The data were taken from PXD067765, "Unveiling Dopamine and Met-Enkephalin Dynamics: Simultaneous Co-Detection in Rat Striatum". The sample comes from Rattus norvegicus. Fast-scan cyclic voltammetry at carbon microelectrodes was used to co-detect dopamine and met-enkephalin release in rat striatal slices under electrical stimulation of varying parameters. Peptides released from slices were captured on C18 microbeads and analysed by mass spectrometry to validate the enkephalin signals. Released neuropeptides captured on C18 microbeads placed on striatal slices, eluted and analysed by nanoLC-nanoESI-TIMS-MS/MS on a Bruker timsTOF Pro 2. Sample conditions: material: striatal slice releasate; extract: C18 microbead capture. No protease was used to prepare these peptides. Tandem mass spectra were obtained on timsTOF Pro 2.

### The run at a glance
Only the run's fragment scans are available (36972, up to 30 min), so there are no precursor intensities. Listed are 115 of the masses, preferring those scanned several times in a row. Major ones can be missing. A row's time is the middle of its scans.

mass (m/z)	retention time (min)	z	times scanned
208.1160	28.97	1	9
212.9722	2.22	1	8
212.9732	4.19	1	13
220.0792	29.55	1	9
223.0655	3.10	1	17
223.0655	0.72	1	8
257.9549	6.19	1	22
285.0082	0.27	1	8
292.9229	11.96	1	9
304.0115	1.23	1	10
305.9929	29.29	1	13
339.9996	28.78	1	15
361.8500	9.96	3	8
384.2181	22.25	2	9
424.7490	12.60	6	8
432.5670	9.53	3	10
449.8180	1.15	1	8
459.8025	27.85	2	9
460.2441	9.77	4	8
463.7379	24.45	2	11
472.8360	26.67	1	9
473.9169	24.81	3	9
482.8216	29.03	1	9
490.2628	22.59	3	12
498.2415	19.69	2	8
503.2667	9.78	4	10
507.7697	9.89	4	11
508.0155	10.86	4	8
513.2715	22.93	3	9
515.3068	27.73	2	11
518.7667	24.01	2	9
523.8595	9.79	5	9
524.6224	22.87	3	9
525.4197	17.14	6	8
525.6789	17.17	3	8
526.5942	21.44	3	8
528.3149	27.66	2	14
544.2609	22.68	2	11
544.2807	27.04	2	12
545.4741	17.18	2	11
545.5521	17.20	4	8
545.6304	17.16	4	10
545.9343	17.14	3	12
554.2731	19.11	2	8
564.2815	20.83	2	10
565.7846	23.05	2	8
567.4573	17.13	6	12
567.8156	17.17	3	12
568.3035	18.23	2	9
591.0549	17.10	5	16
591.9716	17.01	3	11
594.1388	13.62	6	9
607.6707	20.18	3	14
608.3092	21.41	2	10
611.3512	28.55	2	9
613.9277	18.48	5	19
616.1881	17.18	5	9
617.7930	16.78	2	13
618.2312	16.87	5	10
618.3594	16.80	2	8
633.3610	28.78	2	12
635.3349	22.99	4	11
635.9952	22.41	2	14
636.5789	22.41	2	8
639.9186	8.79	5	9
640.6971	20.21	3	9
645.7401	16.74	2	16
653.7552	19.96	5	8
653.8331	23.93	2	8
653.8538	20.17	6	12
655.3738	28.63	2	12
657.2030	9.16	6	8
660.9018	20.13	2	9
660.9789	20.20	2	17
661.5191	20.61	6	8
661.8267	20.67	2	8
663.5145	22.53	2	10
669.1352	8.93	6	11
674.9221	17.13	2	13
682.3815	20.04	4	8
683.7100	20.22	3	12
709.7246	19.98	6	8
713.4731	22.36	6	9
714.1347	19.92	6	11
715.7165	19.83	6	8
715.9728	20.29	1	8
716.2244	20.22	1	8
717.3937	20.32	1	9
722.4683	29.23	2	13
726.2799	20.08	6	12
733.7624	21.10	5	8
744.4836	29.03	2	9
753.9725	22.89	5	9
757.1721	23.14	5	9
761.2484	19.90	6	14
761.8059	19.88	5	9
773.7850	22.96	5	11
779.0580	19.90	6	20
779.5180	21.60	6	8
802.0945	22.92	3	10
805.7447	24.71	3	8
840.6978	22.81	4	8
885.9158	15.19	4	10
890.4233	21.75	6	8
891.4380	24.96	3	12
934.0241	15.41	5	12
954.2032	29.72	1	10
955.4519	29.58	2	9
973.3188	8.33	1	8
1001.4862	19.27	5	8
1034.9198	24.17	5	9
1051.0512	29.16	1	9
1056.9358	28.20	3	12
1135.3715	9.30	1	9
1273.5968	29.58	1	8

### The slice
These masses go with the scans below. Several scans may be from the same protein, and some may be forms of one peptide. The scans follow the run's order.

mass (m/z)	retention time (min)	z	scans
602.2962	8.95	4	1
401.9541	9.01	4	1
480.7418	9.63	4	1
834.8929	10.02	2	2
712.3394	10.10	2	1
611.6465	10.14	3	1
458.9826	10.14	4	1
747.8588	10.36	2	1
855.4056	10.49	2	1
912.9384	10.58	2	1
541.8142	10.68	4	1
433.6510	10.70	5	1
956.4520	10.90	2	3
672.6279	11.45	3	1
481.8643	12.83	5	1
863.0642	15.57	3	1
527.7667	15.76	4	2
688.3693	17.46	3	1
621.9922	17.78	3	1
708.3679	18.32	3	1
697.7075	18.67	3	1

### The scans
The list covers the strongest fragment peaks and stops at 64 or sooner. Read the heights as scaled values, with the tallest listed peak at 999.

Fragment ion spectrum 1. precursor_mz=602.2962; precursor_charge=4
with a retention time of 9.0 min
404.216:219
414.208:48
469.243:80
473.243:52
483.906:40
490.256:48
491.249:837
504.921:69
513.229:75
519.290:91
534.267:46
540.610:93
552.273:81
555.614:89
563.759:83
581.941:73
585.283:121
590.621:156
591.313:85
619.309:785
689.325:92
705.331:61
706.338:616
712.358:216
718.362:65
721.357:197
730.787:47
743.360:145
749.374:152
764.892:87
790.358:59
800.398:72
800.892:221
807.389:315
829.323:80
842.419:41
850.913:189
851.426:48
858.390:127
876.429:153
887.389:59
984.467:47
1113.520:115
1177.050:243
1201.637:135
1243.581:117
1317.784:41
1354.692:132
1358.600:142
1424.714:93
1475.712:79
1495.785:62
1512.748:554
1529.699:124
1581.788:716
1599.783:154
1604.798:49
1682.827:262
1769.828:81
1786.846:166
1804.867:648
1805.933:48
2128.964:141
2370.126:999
Peak annotations: 404.216 -> y4 | 491.249 -> y5 | 619.309 -> y6 | 706.338 -> y7 | 807.389 -> y8 | 519.290 -> b9(2+) | 1354.692 -> b12 | 721.357 -> b13(2+) | 1512.748 -> b14 | 504.921 -> b14(3+) | 1599.783 -> b15 | 800.398 -> b15(2+) | 850.913 -> b16(2+) | 749.374 -> b21(3+) | 473.243 -> y5-H2O | 689.325 -> y7-NH3 | 790.358 -> y8-NH3 | 1424.714 -> b13-NH3 | 712.358 -> b13-H2O(2+) | 1581.788 -> b15-H2O | 1682.827 -> b16-H2O | 842.419 -> b16-NH3(2+) | 1769.828 -> b17-H2O | 851.426 -> b16(2+) isotope
Sequences that fit:
#1 LKPRSTPKEDDSSASTSQSSRAA [90%]

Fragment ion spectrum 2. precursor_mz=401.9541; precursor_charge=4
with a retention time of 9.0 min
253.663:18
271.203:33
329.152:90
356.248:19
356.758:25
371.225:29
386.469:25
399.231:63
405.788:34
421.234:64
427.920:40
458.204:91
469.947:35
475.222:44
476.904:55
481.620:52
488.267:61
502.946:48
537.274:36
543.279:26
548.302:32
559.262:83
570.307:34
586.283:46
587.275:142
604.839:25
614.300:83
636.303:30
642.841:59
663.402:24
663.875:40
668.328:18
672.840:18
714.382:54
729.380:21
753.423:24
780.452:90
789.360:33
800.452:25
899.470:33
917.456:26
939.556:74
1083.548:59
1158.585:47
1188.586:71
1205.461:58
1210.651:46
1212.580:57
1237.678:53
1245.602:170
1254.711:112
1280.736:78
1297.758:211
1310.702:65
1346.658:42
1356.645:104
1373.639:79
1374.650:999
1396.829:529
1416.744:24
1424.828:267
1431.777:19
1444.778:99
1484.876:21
Peak annotations: 329.152 -> b3 | 458.204 -> b4 | 586.283 -> b5 | 714.382 -> b6 | 1188.586 -> b11 | 1245.602 -> b12 | 1374.650 -> b13 | 1083.548 -> b10-H2O | 614.300 -> b12-H2O(2+) | 1356.645 -> b13-H2O | 1346.658 -> a13
Sequences that fit:
#1 RGDEKKGKDSSGEVL [99%]

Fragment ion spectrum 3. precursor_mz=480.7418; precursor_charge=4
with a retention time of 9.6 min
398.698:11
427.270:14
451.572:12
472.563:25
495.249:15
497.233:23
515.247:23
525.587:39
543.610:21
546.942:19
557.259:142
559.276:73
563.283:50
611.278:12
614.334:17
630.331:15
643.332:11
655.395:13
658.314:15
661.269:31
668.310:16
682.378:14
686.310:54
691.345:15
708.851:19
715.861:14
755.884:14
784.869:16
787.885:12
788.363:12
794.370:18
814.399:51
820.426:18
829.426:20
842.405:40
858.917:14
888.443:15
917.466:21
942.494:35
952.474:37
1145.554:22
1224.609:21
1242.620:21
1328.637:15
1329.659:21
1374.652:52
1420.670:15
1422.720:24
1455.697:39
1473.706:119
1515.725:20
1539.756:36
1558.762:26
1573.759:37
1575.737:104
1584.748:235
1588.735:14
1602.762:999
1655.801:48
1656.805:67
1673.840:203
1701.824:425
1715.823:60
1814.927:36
Peak annotations: 557.259 -> b5 | 686.310 -> b6 | 814.399 -> b7 | 942.494 -> b8 | 1242.620 -> b11 | 1329.659 -> b12 | 708.851 -> b13(2+) | 1473.706 -> b14 | 1602.762 -> b15 | 1701.824 -> b16 | 1814.927 -> b17 | 1673.840 -> y16-H2O | 668.310 -> b6-H2O | 398.698 -> b7-H2O(2+) | 1224.609 -> b11-H2O | 1455.697 -> b14-H2O | 1584.748 -> b15-H2O | 842.405 -> b16-H2O(2+) | 658.314 -> a6
Sequences that fit:
#1 IDRGDEKKGKDSSGEVLS [99%]

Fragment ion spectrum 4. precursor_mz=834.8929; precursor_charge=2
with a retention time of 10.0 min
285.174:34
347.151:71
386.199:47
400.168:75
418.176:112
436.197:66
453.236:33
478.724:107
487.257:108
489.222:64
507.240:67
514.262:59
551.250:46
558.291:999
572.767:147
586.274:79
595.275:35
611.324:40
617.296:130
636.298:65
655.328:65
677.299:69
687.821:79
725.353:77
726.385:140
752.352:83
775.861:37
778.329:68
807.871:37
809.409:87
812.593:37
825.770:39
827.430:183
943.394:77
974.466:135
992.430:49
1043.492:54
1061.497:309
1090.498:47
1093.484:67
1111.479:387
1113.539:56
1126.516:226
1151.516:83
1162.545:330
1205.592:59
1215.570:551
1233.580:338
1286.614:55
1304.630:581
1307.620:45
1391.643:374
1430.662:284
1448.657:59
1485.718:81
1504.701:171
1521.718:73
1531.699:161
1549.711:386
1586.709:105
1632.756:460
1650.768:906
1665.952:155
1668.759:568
Peak annotations: 436.197 -> y5 | 507.240 -> y6 | 943.394 -> y10 | 1111.479 -> y12 | 487.257 -> b4 | 558.291 -> b5 | 726.385 -> b7 | 827.430 -> b8 | 974.466 -> b9 | 1061.497 -> b10 | 1162.545 -> b11 | 1233.580 -> b12 | 617.296 -> b12(2+) | 1304.630 -> b13 | 1391.643 -> b14 | 1448.657 -> b15 | 1549.711 -> b16 | 347.151 -> y4-H2O | 489.222 -> y6-H2O | 677.299 -> y8-H2O | 1093.484 -> y12-H2O | 809.409 -> b8-H2O | 478.724 -> b9-H2O(2+) | 1043.492 -> b10-H2O | 572.767 -> b11-H2O(2+) | 1215.570 -> b12-H2O | 1286.614 -> b13-H2O | 687.821 -> b14-NH3(2+) | 1430.662 -> b15-H2O | 1485.718 -> b16-CH4SO | 1531.699 -> b16-H2O | 1205.592 -> a12 | 1521.718 -> a16 | 1668.759 -> precursor
Sequences that fit:
#1 RQTTAPATM(+15.99)STAASGTT [99%]

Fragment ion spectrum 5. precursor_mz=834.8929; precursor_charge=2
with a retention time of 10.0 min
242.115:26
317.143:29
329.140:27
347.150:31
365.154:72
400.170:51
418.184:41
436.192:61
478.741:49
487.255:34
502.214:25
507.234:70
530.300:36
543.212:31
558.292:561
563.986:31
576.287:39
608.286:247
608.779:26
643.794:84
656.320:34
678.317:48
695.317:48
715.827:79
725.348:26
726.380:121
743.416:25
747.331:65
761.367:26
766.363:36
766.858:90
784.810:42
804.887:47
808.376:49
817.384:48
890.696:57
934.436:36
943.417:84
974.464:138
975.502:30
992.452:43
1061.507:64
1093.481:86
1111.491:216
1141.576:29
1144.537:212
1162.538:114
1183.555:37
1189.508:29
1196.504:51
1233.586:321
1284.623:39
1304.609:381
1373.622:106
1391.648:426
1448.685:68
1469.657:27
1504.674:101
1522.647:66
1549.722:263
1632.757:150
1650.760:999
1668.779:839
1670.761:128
The same precursor as scan 4 and at about the same time. The peaks in common include that scan's b12, b13, b14, b15, b16, y5, y6 and y12.
Peak annotations: 365.154 -> y4 | 436.192 -> y5 | 507.234 -> y6 | 608.286 -> y7 | 695.317 -> y8 | 943.417 -> y10 | 1111.491 -> y12 | 487.255 -> b4 | 558.292 -> b5 | 726.380 -> b7 | 974.464 -> b9 | 1061.507 -> b10 | 1162.538 -> b11 | 1233.586 -> b12 | 1304.609 -> b13 | 1391.648 -> b14 | 1448.685 -> b15 | 1549.722 -> b16 | 347.150 -> y4-H2O | 418.184 -> y5-H2O | 1093.481 -> y12-H2O | 478.741 -> b9-H2O(2+) | 1144.537 -> b11-H2O | 608.779 -> b12-NH3(2+) | 643.794 -> b13-H2O(2+) | 1373.622 -> b14-H2O | 715.827 -> b15-H2O(2+) | 766.363 -> b16-H2O(2+) | 766.858 -> b16-NH3(2+) | 530.300 -> a5 | 1668.779 -> precursor | 317.143 -> int(ASGT)
Sequences that fit:
#1 RQTTAPATM(+15.99)STAASGTT [99%]

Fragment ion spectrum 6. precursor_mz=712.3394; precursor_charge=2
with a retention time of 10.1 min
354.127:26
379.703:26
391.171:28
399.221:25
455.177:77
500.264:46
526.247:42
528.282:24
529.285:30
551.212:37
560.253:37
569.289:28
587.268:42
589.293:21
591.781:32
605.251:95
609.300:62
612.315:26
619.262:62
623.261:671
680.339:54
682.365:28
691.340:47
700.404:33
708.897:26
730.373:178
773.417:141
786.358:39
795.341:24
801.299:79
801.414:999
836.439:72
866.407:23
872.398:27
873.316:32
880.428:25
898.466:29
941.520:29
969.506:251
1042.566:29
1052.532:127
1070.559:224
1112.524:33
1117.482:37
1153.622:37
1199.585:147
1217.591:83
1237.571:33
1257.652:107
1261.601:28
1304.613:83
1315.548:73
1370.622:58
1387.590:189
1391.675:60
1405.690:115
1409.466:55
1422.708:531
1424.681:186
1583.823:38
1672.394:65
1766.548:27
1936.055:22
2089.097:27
Peak annotations: 354.127 -> y3 | 455.177 -> y4 | 623.261 -> y6 | 795.341 -> y8 | 1237.571 -> y12 | 528.282 -> b5 | 730.373 -> b7 | 801.414 -> b8 | 898.466 -> b9 | 969.506 -> b10 | 1070.559 -> b11 | 1217.591 -> b12 | 609.300 -> b12(2+) | 1304.613 -> b13 | 605.251 -> y6-H2O | 612.315 -> b6-NH3 | 880.428 -> b9-H2O | 1052.532 -> b11-H2O | 1199.585 -> b12-H2O | 773.417 -> a8 | 941.520 -> a10 | 1042.566 -> a11 | 680.339 -> precursor-CH4SO(2+)
Sequences that fit:
#1 SVGRQTTAPATM(+15.99)ST [99%]

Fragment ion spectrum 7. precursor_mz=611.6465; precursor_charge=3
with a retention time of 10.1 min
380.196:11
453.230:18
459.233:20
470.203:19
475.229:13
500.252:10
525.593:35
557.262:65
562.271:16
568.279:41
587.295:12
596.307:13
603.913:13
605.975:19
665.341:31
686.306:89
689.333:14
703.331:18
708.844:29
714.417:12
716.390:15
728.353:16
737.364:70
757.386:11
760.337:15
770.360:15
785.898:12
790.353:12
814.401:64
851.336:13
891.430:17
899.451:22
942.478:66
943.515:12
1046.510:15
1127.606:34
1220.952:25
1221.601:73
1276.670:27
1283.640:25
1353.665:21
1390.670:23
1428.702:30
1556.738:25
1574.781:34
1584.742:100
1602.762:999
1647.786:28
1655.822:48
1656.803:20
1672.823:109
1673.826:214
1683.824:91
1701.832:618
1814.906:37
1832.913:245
Against scan 3, the neutral mass is about 87.02 Da lighter. Recurring here: that scan's b5, b6, b7, b8, b13(2+), b15 and b16.
Peak annotations: 891.430 -> y9 | 1276.670 -> y12 | 557.262 -> b5 | 686.306 -> b6 | 814.401 -> b7 | 942.478 -> b8 | 500.252 -> b9(2+) | 1127.606 -> b10 | 665.341 -> b12(2+) | 708.844 -> b13(2+) | 737.364 -> b14(2+) | 1602.762 -> b15 | 1701.832 -> b16 | 728.353 -> b14-H2O(2+) | 1584.742 -> b15-H2O | 1683.824 -> b16-H2O | 1574.781 -> a15 | 1673.826 -> a16 | 605.975 -> precursor-NH3(3+) | 1832.913 -> precursor
Sequences that fit:
#1 IDRGDEKKGKDSSGEVL [99%]

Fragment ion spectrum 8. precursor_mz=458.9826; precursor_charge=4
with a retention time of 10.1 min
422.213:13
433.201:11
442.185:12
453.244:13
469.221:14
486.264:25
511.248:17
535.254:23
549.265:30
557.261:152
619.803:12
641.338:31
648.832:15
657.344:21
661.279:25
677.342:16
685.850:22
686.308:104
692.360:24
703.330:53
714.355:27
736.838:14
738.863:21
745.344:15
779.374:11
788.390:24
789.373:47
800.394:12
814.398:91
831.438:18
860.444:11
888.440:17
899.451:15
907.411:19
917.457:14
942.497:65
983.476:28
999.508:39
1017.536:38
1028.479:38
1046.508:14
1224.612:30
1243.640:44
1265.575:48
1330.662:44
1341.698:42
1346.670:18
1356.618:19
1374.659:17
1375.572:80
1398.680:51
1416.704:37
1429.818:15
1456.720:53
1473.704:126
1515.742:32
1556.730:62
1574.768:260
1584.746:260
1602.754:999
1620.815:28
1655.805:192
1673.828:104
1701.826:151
The same neutral mass as scan 7, at another charge and at about the same time. Shared peaks include that scan's b5, b6, b7, b8, b15 and b16.
Peak annotations: 860.444 -> y16(2+) | 557.261 -> b5 | 686.308 -> b6 | 814.398 -> b7 | 942.497 -> b8 | 999.508 -> b9 | 1416.704 -> b13 | 1473.704 -> b14 | 1602.754 -> b15 | 1701.826 -> b16 | 486.264 -> y5-H2O | 1374.659 -> y13-NH3 | 1224.612 -> b11-H2O | 1398.680 -> b13-H2O | 1456.720 -> b14-NH3 | 1584.746 -> b15-H2O | 1574.768 -> a15 | 1673.828 -> a16
Sequences that fit:
#1 IDRGDEKKGKDSSGEVL [99%]

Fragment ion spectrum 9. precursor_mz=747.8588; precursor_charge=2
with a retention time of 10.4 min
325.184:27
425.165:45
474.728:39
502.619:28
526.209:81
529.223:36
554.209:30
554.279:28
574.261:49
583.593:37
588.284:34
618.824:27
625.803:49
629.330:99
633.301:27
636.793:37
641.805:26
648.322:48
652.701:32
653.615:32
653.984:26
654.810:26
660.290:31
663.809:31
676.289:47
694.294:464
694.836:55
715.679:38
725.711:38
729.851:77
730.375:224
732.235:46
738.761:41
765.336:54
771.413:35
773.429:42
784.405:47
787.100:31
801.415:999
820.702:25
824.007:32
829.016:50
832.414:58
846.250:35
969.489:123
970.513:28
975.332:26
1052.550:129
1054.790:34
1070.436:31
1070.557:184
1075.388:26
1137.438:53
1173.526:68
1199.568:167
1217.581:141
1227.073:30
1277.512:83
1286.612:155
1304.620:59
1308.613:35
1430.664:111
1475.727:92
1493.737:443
Compared with scan 6, this peptide measures about 71.04 Da heavier. The peaks in common include that scan's b7, b8, b10, b11, b12 and b13. Moved by the same mass: scan 6's y3 to 425.165 (y4 here), y4 to 526.209 (y5 here), y6 to 694.294 (y7 here), y12 to 1308.613 (y13 here).
Peak annotations: 425.165 -> y4 | 526.209 -> y5 | 694.294 -> y7 | 765.336 -> y8 | 1308.613 -> y13 | 654.810 -> y13(2+) | 629.330 -> b6 | 730.375 -> b7 | 801.415 -> b8 | 969.489 -> b10 | 1070.557 -> b11 | 1217.581 -> b12 | 1304.620 -> b13 | 676.289 -> y7-H2O | 784.405 -> b8-NH3 | 1052.550 -> b11-H2O | 1199.568 -> b12-H2O | 1286.612 -> b13-H2O | 694.836 -> b14-NH3(2+) | 773.429 -> a8
Sequences that fit:
#1 SVGRQTTAPATM(+15.99)STA [99%]

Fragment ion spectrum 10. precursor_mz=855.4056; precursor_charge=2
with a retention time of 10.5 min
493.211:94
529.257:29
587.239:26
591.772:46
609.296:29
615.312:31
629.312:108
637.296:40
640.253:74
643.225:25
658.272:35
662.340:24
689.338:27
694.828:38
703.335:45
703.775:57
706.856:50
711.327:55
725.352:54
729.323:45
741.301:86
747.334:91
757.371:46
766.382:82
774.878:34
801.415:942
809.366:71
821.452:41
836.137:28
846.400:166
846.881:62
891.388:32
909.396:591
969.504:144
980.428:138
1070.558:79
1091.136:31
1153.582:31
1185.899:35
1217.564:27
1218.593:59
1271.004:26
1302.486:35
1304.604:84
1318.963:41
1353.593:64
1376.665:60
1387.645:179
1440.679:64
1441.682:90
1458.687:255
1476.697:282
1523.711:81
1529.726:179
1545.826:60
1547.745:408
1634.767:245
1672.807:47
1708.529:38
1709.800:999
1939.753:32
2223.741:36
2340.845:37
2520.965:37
Compared with scan 9, this peptide measures about 215.09 Da heavier. Recurring here: that scan's b8, b10, b11, b12 and b13. Moved by the same mass: scan 9's y4 to 640.253 (y7 here), y5 to 741.301 (y8 here), y7 to 909.396 (y10 here), y8 to 980.428 (y11 here), y13 to 1523.711 (y16 here).
Peak annotations: 493.211 -> y6 | 640.253 -> y7 | 741.301 -> y8 | 909.396 -> y10 | 980.428 -> y11 | 1523.711 -> y16 | 801.415 -> b8 | 969.504 -> b10 | 1070.558 -> b11 | 1217.564 -> b12 | 609.296 -> b12(2+) | 1304.604 -> b13 | 703.335 -> b14(2+) | 1476.697 -> b15 | 1547.745 -> b16 | 1634.767 -> b17 | 891.388 -> y10-H2O | 1153.582 -> b12-CH4SO | 1387.645 -> b14-H2O | 694.828 -> b14-NH3(2+) | 1458.687 -> b15-H2O | 1529.726 -> b16-H2O | 809.366 -> b17-NH3(2+) | 846.400 -> precursor-H2O(2+) | 846.881 -> precursor-NH3(2+) | 1709.800 -> precursor
Sequences that fit:
#1 SVGRQTTAPATM(+15.99)STAASG [99%]

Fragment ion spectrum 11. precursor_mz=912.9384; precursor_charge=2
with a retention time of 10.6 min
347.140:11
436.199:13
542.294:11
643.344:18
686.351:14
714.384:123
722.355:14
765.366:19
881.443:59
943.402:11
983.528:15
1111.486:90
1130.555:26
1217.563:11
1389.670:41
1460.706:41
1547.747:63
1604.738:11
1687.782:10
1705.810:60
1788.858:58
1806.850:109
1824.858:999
Relative to scan 4, this peptide measures about 156.09 Da heavier. The peaks in common include that scan's y5, y10 and y12. Moved by the same mass: scan 4's b4 to 643.344 (b6 here), b5 to 714.384 (b7 here), b8 to 983.528 (b10 here), b9 to 1130.555 (b11 here), b10 to 1217.563 (b12 here).
Peak annotations: 436.199 -> y5 | 943.402 -> y10 | 1111.486 -> y12 | 542.294 -> b5 | 643.344 -> b6 | 714.384 -> b7 | 983.528 -> b10 | 1130.555 -> b11 | 1217.563 -> b12 | 1389.670 -> b14 | 1460.706 -> b15 | 1547.747 -> b16 | 1604.738 -> b17 | 1705.810 -> b18 | 686.351 -> b14-H2O(2+) | 722.355 -> b15-NH3(2+) | 765.366 -> b16-H2O(2+) | 1687.782 -> b18-H2O | 1824.858 -> precursor
Sequences that fit:
#1 VGRQTTAPATM(+15.99)STAASGTT [99%]

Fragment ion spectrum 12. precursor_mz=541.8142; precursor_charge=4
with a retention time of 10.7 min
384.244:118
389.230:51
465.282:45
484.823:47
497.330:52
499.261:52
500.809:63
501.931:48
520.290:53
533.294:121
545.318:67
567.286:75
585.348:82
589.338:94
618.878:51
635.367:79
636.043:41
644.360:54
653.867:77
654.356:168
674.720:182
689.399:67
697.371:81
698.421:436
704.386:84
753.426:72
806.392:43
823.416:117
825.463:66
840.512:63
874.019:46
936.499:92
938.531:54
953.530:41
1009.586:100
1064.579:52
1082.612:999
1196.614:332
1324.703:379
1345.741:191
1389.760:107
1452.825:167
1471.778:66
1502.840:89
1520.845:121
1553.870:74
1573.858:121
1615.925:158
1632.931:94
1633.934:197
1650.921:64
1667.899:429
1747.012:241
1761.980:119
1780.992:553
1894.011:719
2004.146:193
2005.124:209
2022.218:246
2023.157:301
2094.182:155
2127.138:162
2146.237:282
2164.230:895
Peak annotations: 389.230 -> y3 | 654.356 -> y5 | 1196.614 -> y10 | 1324.703 -> y11 | 1452.825 -> y12 | 1553.870 -> y13 | 1667.899 -> y14 | 1780.992 -> y15 | 1894.011 -> y16 | 2022.218 -> y17 | 674.720 -> y17(3+) | 384.244 -> b4 | 497.330 -> b5 | 840.512 -> b8 | 484.823 -> b9(2+) | 698.421 -> b13(2+) | 635.367 -> b17(3+) | 499.261 -> y4-H2O | 533.294 -> y9-H2O(2+) | 653.867 -> y11-H2O(2+) | 1650.921 -> y14-NH3 | 825.463 -> y14-H2O(2+) | 938.531 -> y16-H2O(2+) | 2004.146 -> y17-H2O | 2005.124 -> y17-NH3 | 689.399 -> b13-H2O(2+) | 1082.612 -> precursor(2+) | 2164.230 -> precursor
Sequences that fit:
#1 AAKIINTKKLSARDHQKLE [99%]

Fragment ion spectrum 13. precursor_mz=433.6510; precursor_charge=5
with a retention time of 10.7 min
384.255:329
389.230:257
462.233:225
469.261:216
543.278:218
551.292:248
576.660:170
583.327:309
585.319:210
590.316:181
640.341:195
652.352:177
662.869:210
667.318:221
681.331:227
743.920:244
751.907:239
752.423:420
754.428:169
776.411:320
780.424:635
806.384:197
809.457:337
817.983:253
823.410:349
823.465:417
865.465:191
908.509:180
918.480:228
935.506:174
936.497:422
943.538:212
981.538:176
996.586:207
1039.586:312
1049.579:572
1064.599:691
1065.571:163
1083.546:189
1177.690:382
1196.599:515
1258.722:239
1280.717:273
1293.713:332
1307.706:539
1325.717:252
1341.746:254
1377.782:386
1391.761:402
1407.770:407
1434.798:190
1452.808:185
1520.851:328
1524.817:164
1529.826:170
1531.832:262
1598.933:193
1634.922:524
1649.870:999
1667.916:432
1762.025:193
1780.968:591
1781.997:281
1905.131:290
Same neutral mass as scan 12, in a different charge state and at about the same time. Shared peaks include scan 12's y3, y10, y12, y14 and y15.
Peak annotations: 389.230 -> y3 | 1083.546 -> y9 | 1196.599 -> y10 | 662.869 -> y11(2+) | 1452.808 -> y12 | 1667.916 -> y14 | 1780.968 -> y15 | 384.255 -> b4 | 1065.571 -> y9-H2O | 590.316 -> y10-NH3(2+) | 1307.706 -> y11-NH3 | 1434.798 -> y12-H2O | 1649.870 -> y14-H2O | 823.465 -> b8-NH3 | 943.538 -> b17-H2O(2+) | 1781.997 -> y15 isotope
Sequences that fit:
#1 AAKIINTKKLSARDHQKLE [90%]

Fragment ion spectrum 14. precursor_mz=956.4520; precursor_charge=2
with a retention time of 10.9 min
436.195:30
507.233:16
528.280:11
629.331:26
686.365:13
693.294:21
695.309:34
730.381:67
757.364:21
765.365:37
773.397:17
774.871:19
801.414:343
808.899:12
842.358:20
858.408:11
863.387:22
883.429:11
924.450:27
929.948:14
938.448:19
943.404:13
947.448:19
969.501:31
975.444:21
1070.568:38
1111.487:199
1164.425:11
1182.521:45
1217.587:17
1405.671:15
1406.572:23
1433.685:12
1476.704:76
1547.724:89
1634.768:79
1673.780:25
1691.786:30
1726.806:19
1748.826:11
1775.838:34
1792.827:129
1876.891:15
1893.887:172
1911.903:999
Against scan 11, this peptide measures about 87.03 Da heavier. Shared peaks include that scan's y5, y10 and y12. Shifted by that mass: that scan's b5 to 629.331 (b6 here), b6 to 730.381 (b7 here), b7 to 801.414 (b8 here), b10 to 1070.568 (b11 here), b11 to 1217.587 (b12 here).
Peak annotations: 436.195 -> y5 | 507.233 -> y6 | 695.309 -> y8 | 842.358 -> y9 | 943.404 -> y10 | 1111.487 -> y12 | 1182.521 -> y13 | 863.387 -> y18(2+) | 528.280 -> b5 | 629.331 -> b6 | 730.381 -> b7 | 801.414 -> b8 | 969.501 -> b10 | 1070.568 -> b11 | 1217.587 -> b12 | 1405.671 -> b14 | 1476.704 -> b15 | 1547.724 -> b16 | 1634.768 -> b17 | 1691.786 -> b18 | 1792.827 -> b19 | 765.365 -> b16-H2O(2+) | 808.899 -> b17-H2O(2+) | 1673.780 -> b18-H2O | 1775.838 -> b19-NH3 | 924.450 -> precursor-CH4SO(2+) | 947.448 -> precursor-H2O(2+) | 1911.903 -> precursor
Sequences that fit:
#1 SVGRQTTAPATM(+15.99)STAASGTT [99%]

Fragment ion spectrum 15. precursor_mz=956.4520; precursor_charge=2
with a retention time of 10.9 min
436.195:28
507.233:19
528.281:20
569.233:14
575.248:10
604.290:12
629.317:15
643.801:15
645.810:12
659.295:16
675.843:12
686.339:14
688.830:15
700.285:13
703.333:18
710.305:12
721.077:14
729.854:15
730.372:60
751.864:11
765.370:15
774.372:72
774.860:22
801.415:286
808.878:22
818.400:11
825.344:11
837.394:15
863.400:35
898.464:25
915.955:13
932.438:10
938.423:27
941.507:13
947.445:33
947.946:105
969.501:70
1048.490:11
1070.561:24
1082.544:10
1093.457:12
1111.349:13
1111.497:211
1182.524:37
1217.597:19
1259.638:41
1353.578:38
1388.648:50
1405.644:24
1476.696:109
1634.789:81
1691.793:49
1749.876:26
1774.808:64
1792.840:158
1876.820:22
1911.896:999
Same precursor as scan 14 and at about the same time. Shared peaks include that scan's b17, b18, b19, y5, y6, y12, y13 and y18(2+).
Peak annotations: 436.195 -> y5 | 507.233 -> y6 | 1111.497 -> y12 | 1182.524 -> y13 | 863.400 -> y18(2+) | 528.281 -> b5 | 629.317 -> b6 | 730.372 -> b7 | 801.415 -> b8 | 898.464 -> b9 | 969.501 -> b10 | 1070.561 -> b11 | 1217.597 -> b12 | 1405.644 -> b14 | 703.333 -> b14(2+) | 1476.696 -> b15 | 774.372 -> b16(2+) | 1634.789 -> b17 | 1691.793 -> b18 | 1792.840 -> b19 | 1093.457 -> y12-H2O | 643.801 -> b13-H2O(2+) | 1388.648 -> b14-NH3 | 729.854 -> b15-H2O(2+) | 765.370 -> b16-H2O(2+) | 808.878 -> b17-H2O(2+) | 837.394 -> b18-H2O(2+) | 1774.808 -> b19-H2O | 941.507 -> a10 | 947.445 -> precursor-H2O(2+) | 947.946 -> precursor-NH3(2+) | 1911.896 -> precursor
Sequences that fit:
#1 SVGRQTTAPATM(+15.99)STAASGTT [99%]

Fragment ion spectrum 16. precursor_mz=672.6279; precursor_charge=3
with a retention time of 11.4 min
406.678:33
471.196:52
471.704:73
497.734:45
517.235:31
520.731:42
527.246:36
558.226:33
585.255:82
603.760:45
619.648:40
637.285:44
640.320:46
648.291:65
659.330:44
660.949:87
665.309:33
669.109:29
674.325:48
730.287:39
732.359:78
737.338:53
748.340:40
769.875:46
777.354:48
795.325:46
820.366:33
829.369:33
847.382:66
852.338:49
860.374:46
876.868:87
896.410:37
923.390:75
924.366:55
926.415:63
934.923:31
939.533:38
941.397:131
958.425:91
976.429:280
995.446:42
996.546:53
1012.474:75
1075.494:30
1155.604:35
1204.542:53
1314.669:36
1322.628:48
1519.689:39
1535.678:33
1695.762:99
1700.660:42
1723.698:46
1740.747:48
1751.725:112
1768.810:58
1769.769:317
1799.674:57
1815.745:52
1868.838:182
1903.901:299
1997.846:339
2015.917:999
Peak annotations: 732.359 -> y6 | 847.382 -> y7 | 976.429 -> y8 | 1075.494 -> y9 | 1204.542 -> y10 | 665.309 -> b6 | 406.678 -> b7(2+) | 941.397 -> b8 | 471.196 -> b8(2+) | 520.731 -> b9(2+) | 585.255 -> b10(2+) | 1769.769 -> b15 | 1868.838 -> b16 | 934.923 -> b16(2+) | 829.369 -> y7-H2O | 958.425 -> y8-H2O | 648.291 -> b6-NH3 | 795.325 -> b7-NH3 | 923.390 -> b8-H2O | 924.366 -> b8-NH3 | 1751.725 -> b15-H2O | 876.868 -> b15-NH3(2+) | 926.415 -> b16-NH3(2+)
Sequences that fit:
#1 QTKGSYM(+15.99)EVEDNRSQVE [99%]

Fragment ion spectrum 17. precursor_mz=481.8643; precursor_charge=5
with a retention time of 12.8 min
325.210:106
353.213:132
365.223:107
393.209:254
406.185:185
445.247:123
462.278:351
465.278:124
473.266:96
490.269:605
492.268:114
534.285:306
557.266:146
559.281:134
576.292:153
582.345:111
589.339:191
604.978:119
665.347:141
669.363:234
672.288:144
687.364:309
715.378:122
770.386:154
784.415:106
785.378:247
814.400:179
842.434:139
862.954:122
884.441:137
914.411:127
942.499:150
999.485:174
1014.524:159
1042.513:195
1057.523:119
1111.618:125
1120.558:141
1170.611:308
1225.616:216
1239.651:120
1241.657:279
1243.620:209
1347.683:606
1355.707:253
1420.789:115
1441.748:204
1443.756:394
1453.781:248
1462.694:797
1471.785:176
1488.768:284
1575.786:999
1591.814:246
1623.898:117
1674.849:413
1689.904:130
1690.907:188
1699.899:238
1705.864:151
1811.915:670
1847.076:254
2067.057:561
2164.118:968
Peak annotations: 406.185 -> y4 | 534.285 -> y5 | 1347.683 -> y12 | 1462.694 -> y13 | 1575.786 -> y14 | 1674.849 -> y15 | 1811.915 -> y16 | 2067.057 -> y19 | 2164.118 -> y20 | 665.347 -> y12-H2O(2+) | 353.213 -> int(PGVV) | 490.269 -> int(PGVVH) | 589.339 -> int(PGVVHV)
Sequences that fit:
#1 LKPGVVHVIDIDRGDEKKGKDS [90%]

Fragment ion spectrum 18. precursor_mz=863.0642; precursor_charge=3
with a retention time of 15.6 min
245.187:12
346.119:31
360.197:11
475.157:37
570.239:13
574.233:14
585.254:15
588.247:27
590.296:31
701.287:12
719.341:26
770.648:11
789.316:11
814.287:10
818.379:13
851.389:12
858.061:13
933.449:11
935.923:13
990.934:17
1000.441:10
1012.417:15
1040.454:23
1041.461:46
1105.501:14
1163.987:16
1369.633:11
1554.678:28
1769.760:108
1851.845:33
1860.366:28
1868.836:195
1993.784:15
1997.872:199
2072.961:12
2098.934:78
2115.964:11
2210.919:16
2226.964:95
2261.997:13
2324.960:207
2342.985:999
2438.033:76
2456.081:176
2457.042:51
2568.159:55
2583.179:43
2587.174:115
Relative to scan 16, the neutral mass is about 571.31 Da heavier. Shared peaks include that scan's b10(2+), b15 and b16.
Peak annotations: 245.187 -> y2 | 590.296 -> y5 | 719.341 -> y6 | 1040.454 -> b9 | 585.254 -> b10(2+) | 1554.678 -> b13 | 1769.760 -> b15 | 1868.836 -> b16 | 1997.872 -> b17 | 2098.934 -> b18 | 2342.985 -> b20 | 2456.081 -> b21 | 990.934 -> b17-NH3(2+) | 1041.461 -> b18-NH3(2+) | 2210.919 -> b19-NH3 | 1105.501 -> b19-H2O(2+) | 2324.960 -> b20-H2O | 2438.033 -> b21-H2O | 2587.174 -> precursor | 346.119 -> int(TED) | 475.157 -> int(ETED)
Sequences that fit:
#1 QTKGSYM(+15.99)EVEDNRSQVETEDLI [90%]

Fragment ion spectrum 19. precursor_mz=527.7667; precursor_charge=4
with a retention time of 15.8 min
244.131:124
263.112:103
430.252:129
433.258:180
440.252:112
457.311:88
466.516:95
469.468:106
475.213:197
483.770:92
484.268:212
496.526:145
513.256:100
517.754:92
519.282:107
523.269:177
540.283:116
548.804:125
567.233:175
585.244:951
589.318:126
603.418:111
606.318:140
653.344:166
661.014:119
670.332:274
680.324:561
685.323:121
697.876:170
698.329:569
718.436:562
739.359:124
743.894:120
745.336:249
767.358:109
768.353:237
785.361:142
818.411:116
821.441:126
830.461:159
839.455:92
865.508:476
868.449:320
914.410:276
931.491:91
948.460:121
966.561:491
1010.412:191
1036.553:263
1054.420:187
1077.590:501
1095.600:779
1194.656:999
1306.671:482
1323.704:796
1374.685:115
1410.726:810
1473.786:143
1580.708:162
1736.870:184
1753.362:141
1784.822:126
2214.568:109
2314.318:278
Peak annotations: 603.418 -> y5 | 718.436 -> y6 | 865.508 -> y7 | 433.258 -> y7(2+) | 966.561 -> y8 | 483.770 -> y8(2+) | 1095.600 -> y9 | 1194.656 -> y10 | 1323.704 -> y11 | 1410.726 -> y12 | 868.449 -> y15(2+) | 585.244 -> b5 | 698.329 -> b6 | 785.361 -> b7 | 914.410 -> b8 | 457.311 -> y4-H2O | 1077.590 -> y9-H2O | 589.318 -> y10-NH3(2+) | 1306.671 -> y11-NH3 | 653.344 -> y11-H2O(2+) | 567.233 -> b5-H2O | 680.324 -> b6-H2O | 767.358 -> b7-H2O | 768.353 -> b7-NH3 | 670.332 -> a6 | 523.269 -> precursor-H2O(4+) | 244.131 -> int(DK)
Sequences that fit:
#1 (+42.01)-SDKPDLSEVETFDKSKLK [99%]

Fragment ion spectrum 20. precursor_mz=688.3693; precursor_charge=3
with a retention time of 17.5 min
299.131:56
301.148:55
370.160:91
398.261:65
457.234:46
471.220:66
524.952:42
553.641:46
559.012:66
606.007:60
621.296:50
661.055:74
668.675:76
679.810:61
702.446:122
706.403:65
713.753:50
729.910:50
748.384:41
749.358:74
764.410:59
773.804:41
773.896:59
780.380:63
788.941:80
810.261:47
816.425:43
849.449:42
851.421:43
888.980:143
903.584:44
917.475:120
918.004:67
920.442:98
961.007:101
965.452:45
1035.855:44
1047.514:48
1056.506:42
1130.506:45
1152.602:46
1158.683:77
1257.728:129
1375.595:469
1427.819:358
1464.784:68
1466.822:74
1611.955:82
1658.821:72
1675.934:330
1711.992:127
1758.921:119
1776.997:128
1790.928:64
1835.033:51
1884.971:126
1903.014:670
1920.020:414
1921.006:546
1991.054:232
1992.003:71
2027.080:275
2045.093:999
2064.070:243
Peak annotations: 702.446 -> y6 | 1158.683 -> y10 | 1257.728 -> y11 | 1427.819 -> y13 | 1675.934 -> y15 | 1776.997 -> y16 | 888.980 -> y16(2+) | 917.475 -> y17(2+) | 1921.006 -> y18 | 961.007 -> y18(2+) | 1992.003 -> y19 | 1658.821 -> y15-NH3 | 1758.921 -> y16-H2O | 1903.014 -> y18-H2O | 370.160 -> b5-H2O | 471.220 -> b6-H2O | 457.234 -> int(EQAK)
Sequences that fit:
#1 AASGTTM(+15.99)GLVEQAKSLLNKK [90%]

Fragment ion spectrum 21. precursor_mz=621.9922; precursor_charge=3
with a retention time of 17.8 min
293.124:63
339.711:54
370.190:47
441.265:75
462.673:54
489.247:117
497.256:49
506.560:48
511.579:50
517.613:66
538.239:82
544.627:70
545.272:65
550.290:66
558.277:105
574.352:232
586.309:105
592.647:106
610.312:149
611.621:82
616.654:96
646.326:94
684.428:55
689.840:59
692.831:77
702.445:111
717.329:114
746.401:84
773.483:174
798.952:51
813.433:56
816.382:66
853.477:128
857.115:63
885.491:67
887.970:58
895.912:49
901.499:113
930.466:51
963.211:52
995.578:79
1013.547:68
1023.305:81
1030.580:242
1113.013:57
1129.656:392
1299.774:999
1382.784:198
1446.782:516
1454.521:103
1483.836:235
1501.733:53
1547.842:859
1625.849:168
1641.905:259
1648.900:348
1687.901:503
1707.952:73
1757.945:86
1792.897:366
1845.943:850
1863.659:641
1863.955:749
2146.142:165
Peak annotations: 574.352 -> y5 | 702.445 -> y6 | 773.483 -> y7 | 1030.580 -> y9 | 1129.656 -> y10 | 1299.774 -> y12 | 1446.782 -> y13 | 1547.842 -> y14 | 1648.900 -> y15 | 853.477 -> y16(2+) | 1792.897 -> y17 | 684.428 -> y6-H2O | 1013.547 -> y9-NH3 | 1382.784 -> y13-CH4SO | 1483.836 -> y14-CH4SO | 1641.905 -> y16-CH4SO | 1687.901 -> y16-H2O | 887.970 -> y17-H2O(2+) | 717.329 -> b8-H2O | 816.382 -> b9-H2O | 1863.955 -> precursor
Sequences that fit:
#1 ASGTTM(+15.99)GLVEQAKSLLNK [99%]

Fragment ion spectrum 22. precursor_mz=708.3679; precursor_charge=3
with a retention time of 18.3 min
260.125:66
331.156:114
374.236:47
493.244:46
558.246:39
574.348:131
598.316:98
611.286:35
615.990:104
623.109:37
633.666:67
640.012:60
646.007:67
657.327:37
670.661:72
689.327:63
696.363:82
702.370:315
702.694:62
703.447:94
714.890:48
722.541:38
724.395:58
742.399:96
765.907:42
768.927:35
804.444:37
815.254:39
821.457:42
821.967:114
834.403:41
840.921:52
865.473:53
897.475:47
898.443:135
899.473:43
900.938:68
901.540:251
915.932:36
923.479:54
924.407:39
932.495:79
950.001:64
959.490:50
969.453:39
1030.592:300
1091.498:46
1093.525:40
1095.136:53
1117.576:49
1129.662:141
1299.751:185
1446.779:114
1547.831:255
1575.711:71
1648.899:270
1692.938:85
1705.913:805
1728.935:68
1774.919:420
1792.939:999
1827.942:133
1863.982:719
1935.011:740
Relative to scan 21, the neutral mass is about 259.13 Da heavier. Shared peaks include scan 21's y5, y9, y10, y12, y13, y14 and y15.
Peak annotations: 374.236 -> y3 | 574.348 -> y5 | 901.540 -> y8 | 1030.592 -> y9 | 1129.662 -> y10 | 1299.751 -> y12 | 1446.779 -> y13 | 1547.831 -> y14 | 1648.899 -> y15 | 1705.913 -> y16 | 1792.939 -> y17 | 1863.982 -> y18 | 932.495 -> y18(2+) | 1935.011 -> y19 | 260.125 -> b3 | 331.156 -> b4 | 1093.525 -> b12 | 714.890 -> y13-H2O(2+) | 765.907 -> y14-NH3(2+) | 1728.935 -> y17-CH4SO | 1774.919 -> y17-H2O | 959.490 -> y19-NH3(2+) | 558.246 -> b7-H2O | 923.479 -> b19-NH3(2+) | 702.370 -> precursor-H2O(3+) | 702.694 -> precursor-NH3(3+)
Sequences that fit:
#1 STAASGTTM(+15.99)GLVEQAKSLLNK [99%]

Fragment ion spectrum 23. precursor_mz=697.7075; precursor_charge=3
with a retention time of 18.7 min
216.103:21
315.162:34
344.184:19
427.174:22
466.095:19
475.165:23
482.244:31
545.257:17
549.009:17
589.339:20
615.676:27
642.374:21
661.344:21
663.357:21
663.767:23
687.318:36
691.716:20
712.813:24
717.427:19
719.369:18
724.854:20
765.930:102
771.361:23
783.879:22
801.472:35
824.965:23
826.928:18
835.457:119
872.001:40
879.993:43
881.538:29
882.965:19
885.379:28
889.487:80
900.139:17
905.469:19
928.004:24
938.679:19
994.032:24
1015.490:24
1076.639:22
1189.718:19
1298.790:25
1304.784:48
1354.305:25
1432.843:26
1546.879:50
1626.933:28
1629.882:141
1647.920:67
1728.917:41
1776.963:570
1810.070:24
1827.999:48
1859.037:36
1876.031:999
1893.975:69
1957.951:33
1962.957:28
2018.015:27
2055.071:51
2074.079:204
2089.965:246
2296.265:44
Peak annotations: 835.457 -> y8 | 1076.639 -> y10 | 1189.718 -> y11 | 1546.879 -> y14 | 1647.920 -> y15 | 1776.963 -> y16 | 1876.031 -> y17 | 315.162 -> b3 | 545.257 -> b5 | 1015.490 -> b9 | 1629.882 -> y15-H2O | 879.993 -> y16-H2O(2+) | 1859.037 -> y17-NH3 | 994.032 -> y18-NH3(2+) | 427.174 -> b4-NH3 | 885.379 -> b8-NH3 | 1728.917 -> b16-NH3 | 1827.999 -> b17-NH3 | 691.716 -> precursor-H2O(3+) | 475.165 -> int(ETED) | 589.339 -> int(PGVVHV)
Sequences that fit:
#1 SQVETEDLILKPGVVHVID [90%]

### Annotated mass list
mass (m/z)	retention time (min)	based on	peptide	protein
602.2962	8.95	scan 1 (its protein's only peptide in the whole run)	LKPRSTPKEDDSSASTSQSSRAA	Eif4b (rests on one peptide)
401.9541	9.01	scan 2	RGDEKKGKDSSGEVL	Aqp4
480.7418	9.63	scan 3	IDRGDEKKGKDSSGEVLS	Aqp4
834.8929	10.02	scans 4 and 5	RQTTAPATM(+15.99)STAASGTT	Camk2b
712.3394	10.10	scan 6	SVGRQTTAPATM(+15.99)ST	Camk2b
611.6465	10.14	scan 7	IDRGDEKKGKDSSGEVL	Aqp4
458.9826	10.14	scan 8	IDRGDEKKGKDSSGEVL	Aqp4
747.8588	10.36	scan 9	SVGRQTTAPATM(+15.99)STA	Camk2b
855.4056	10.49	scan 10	SVGRQTTAPATM(+15.99)STAASG	Camk2b
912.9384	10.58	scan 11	VGRQTTAPATM(+15.99)STAASGTT	Camk2b
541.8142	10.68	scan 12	AAKIINTKKLSARDHQKLE	Camk2b (or a close relative)
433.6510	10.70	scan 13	AAKIINTKKLSARDHQKLE	Camk2b (or a close relative)
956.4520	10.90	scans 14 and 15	SVGRQTTAPATM(+15.99)STAASGTT	Camk2b
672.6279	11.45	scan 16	QTKGSYM(+15.99)EVEDNRSQVE	Aqp4
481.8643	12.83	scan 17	LKPGVVHVIDIDRGDEKKGKDS	Aqp4
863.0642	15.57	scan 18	QTKGSYM(+15.99)EVEDNRSQVETEDLI	Aqp4
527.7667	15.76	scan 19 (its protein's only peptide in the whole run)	(+42.01)-SDKPDLSEVETFDKSKLK	Tmsb15b2 (rests on one peptide)
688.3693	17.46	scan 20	AASGTTM(+15.99)GLVEQAKSLLNKK	Camk2b
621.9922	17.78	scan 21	ASGTTM(+15.99)GLVEQAKSLLNK	Camk2b
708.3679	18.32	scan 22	STAASGTTM(+15.99)GLVEQAKSLLNK	Camk2b
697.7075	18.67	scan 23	SQVETEDLILKPGVVHVID	Aqp4

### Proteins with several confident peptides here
- Scans 2, 3, 7, 8, 16, 17, 18 and 23: 7 peptides of Aquaporin-4 (Aqp4, P47863). These scans cover residues 272-321 of its 323 residues.
- Scans 4, 5, 6, 9, 10, 11, 12, 13, 14, 15, 20, 21 and 22: 10 peptides of Calcium/calmodulin-dependent protein kinase type II subunit beta (Camk2b, P08413). These scans cover residues 41-59 and 315-348 of its 542 residues. 1 of the peptides could also come from a close relative.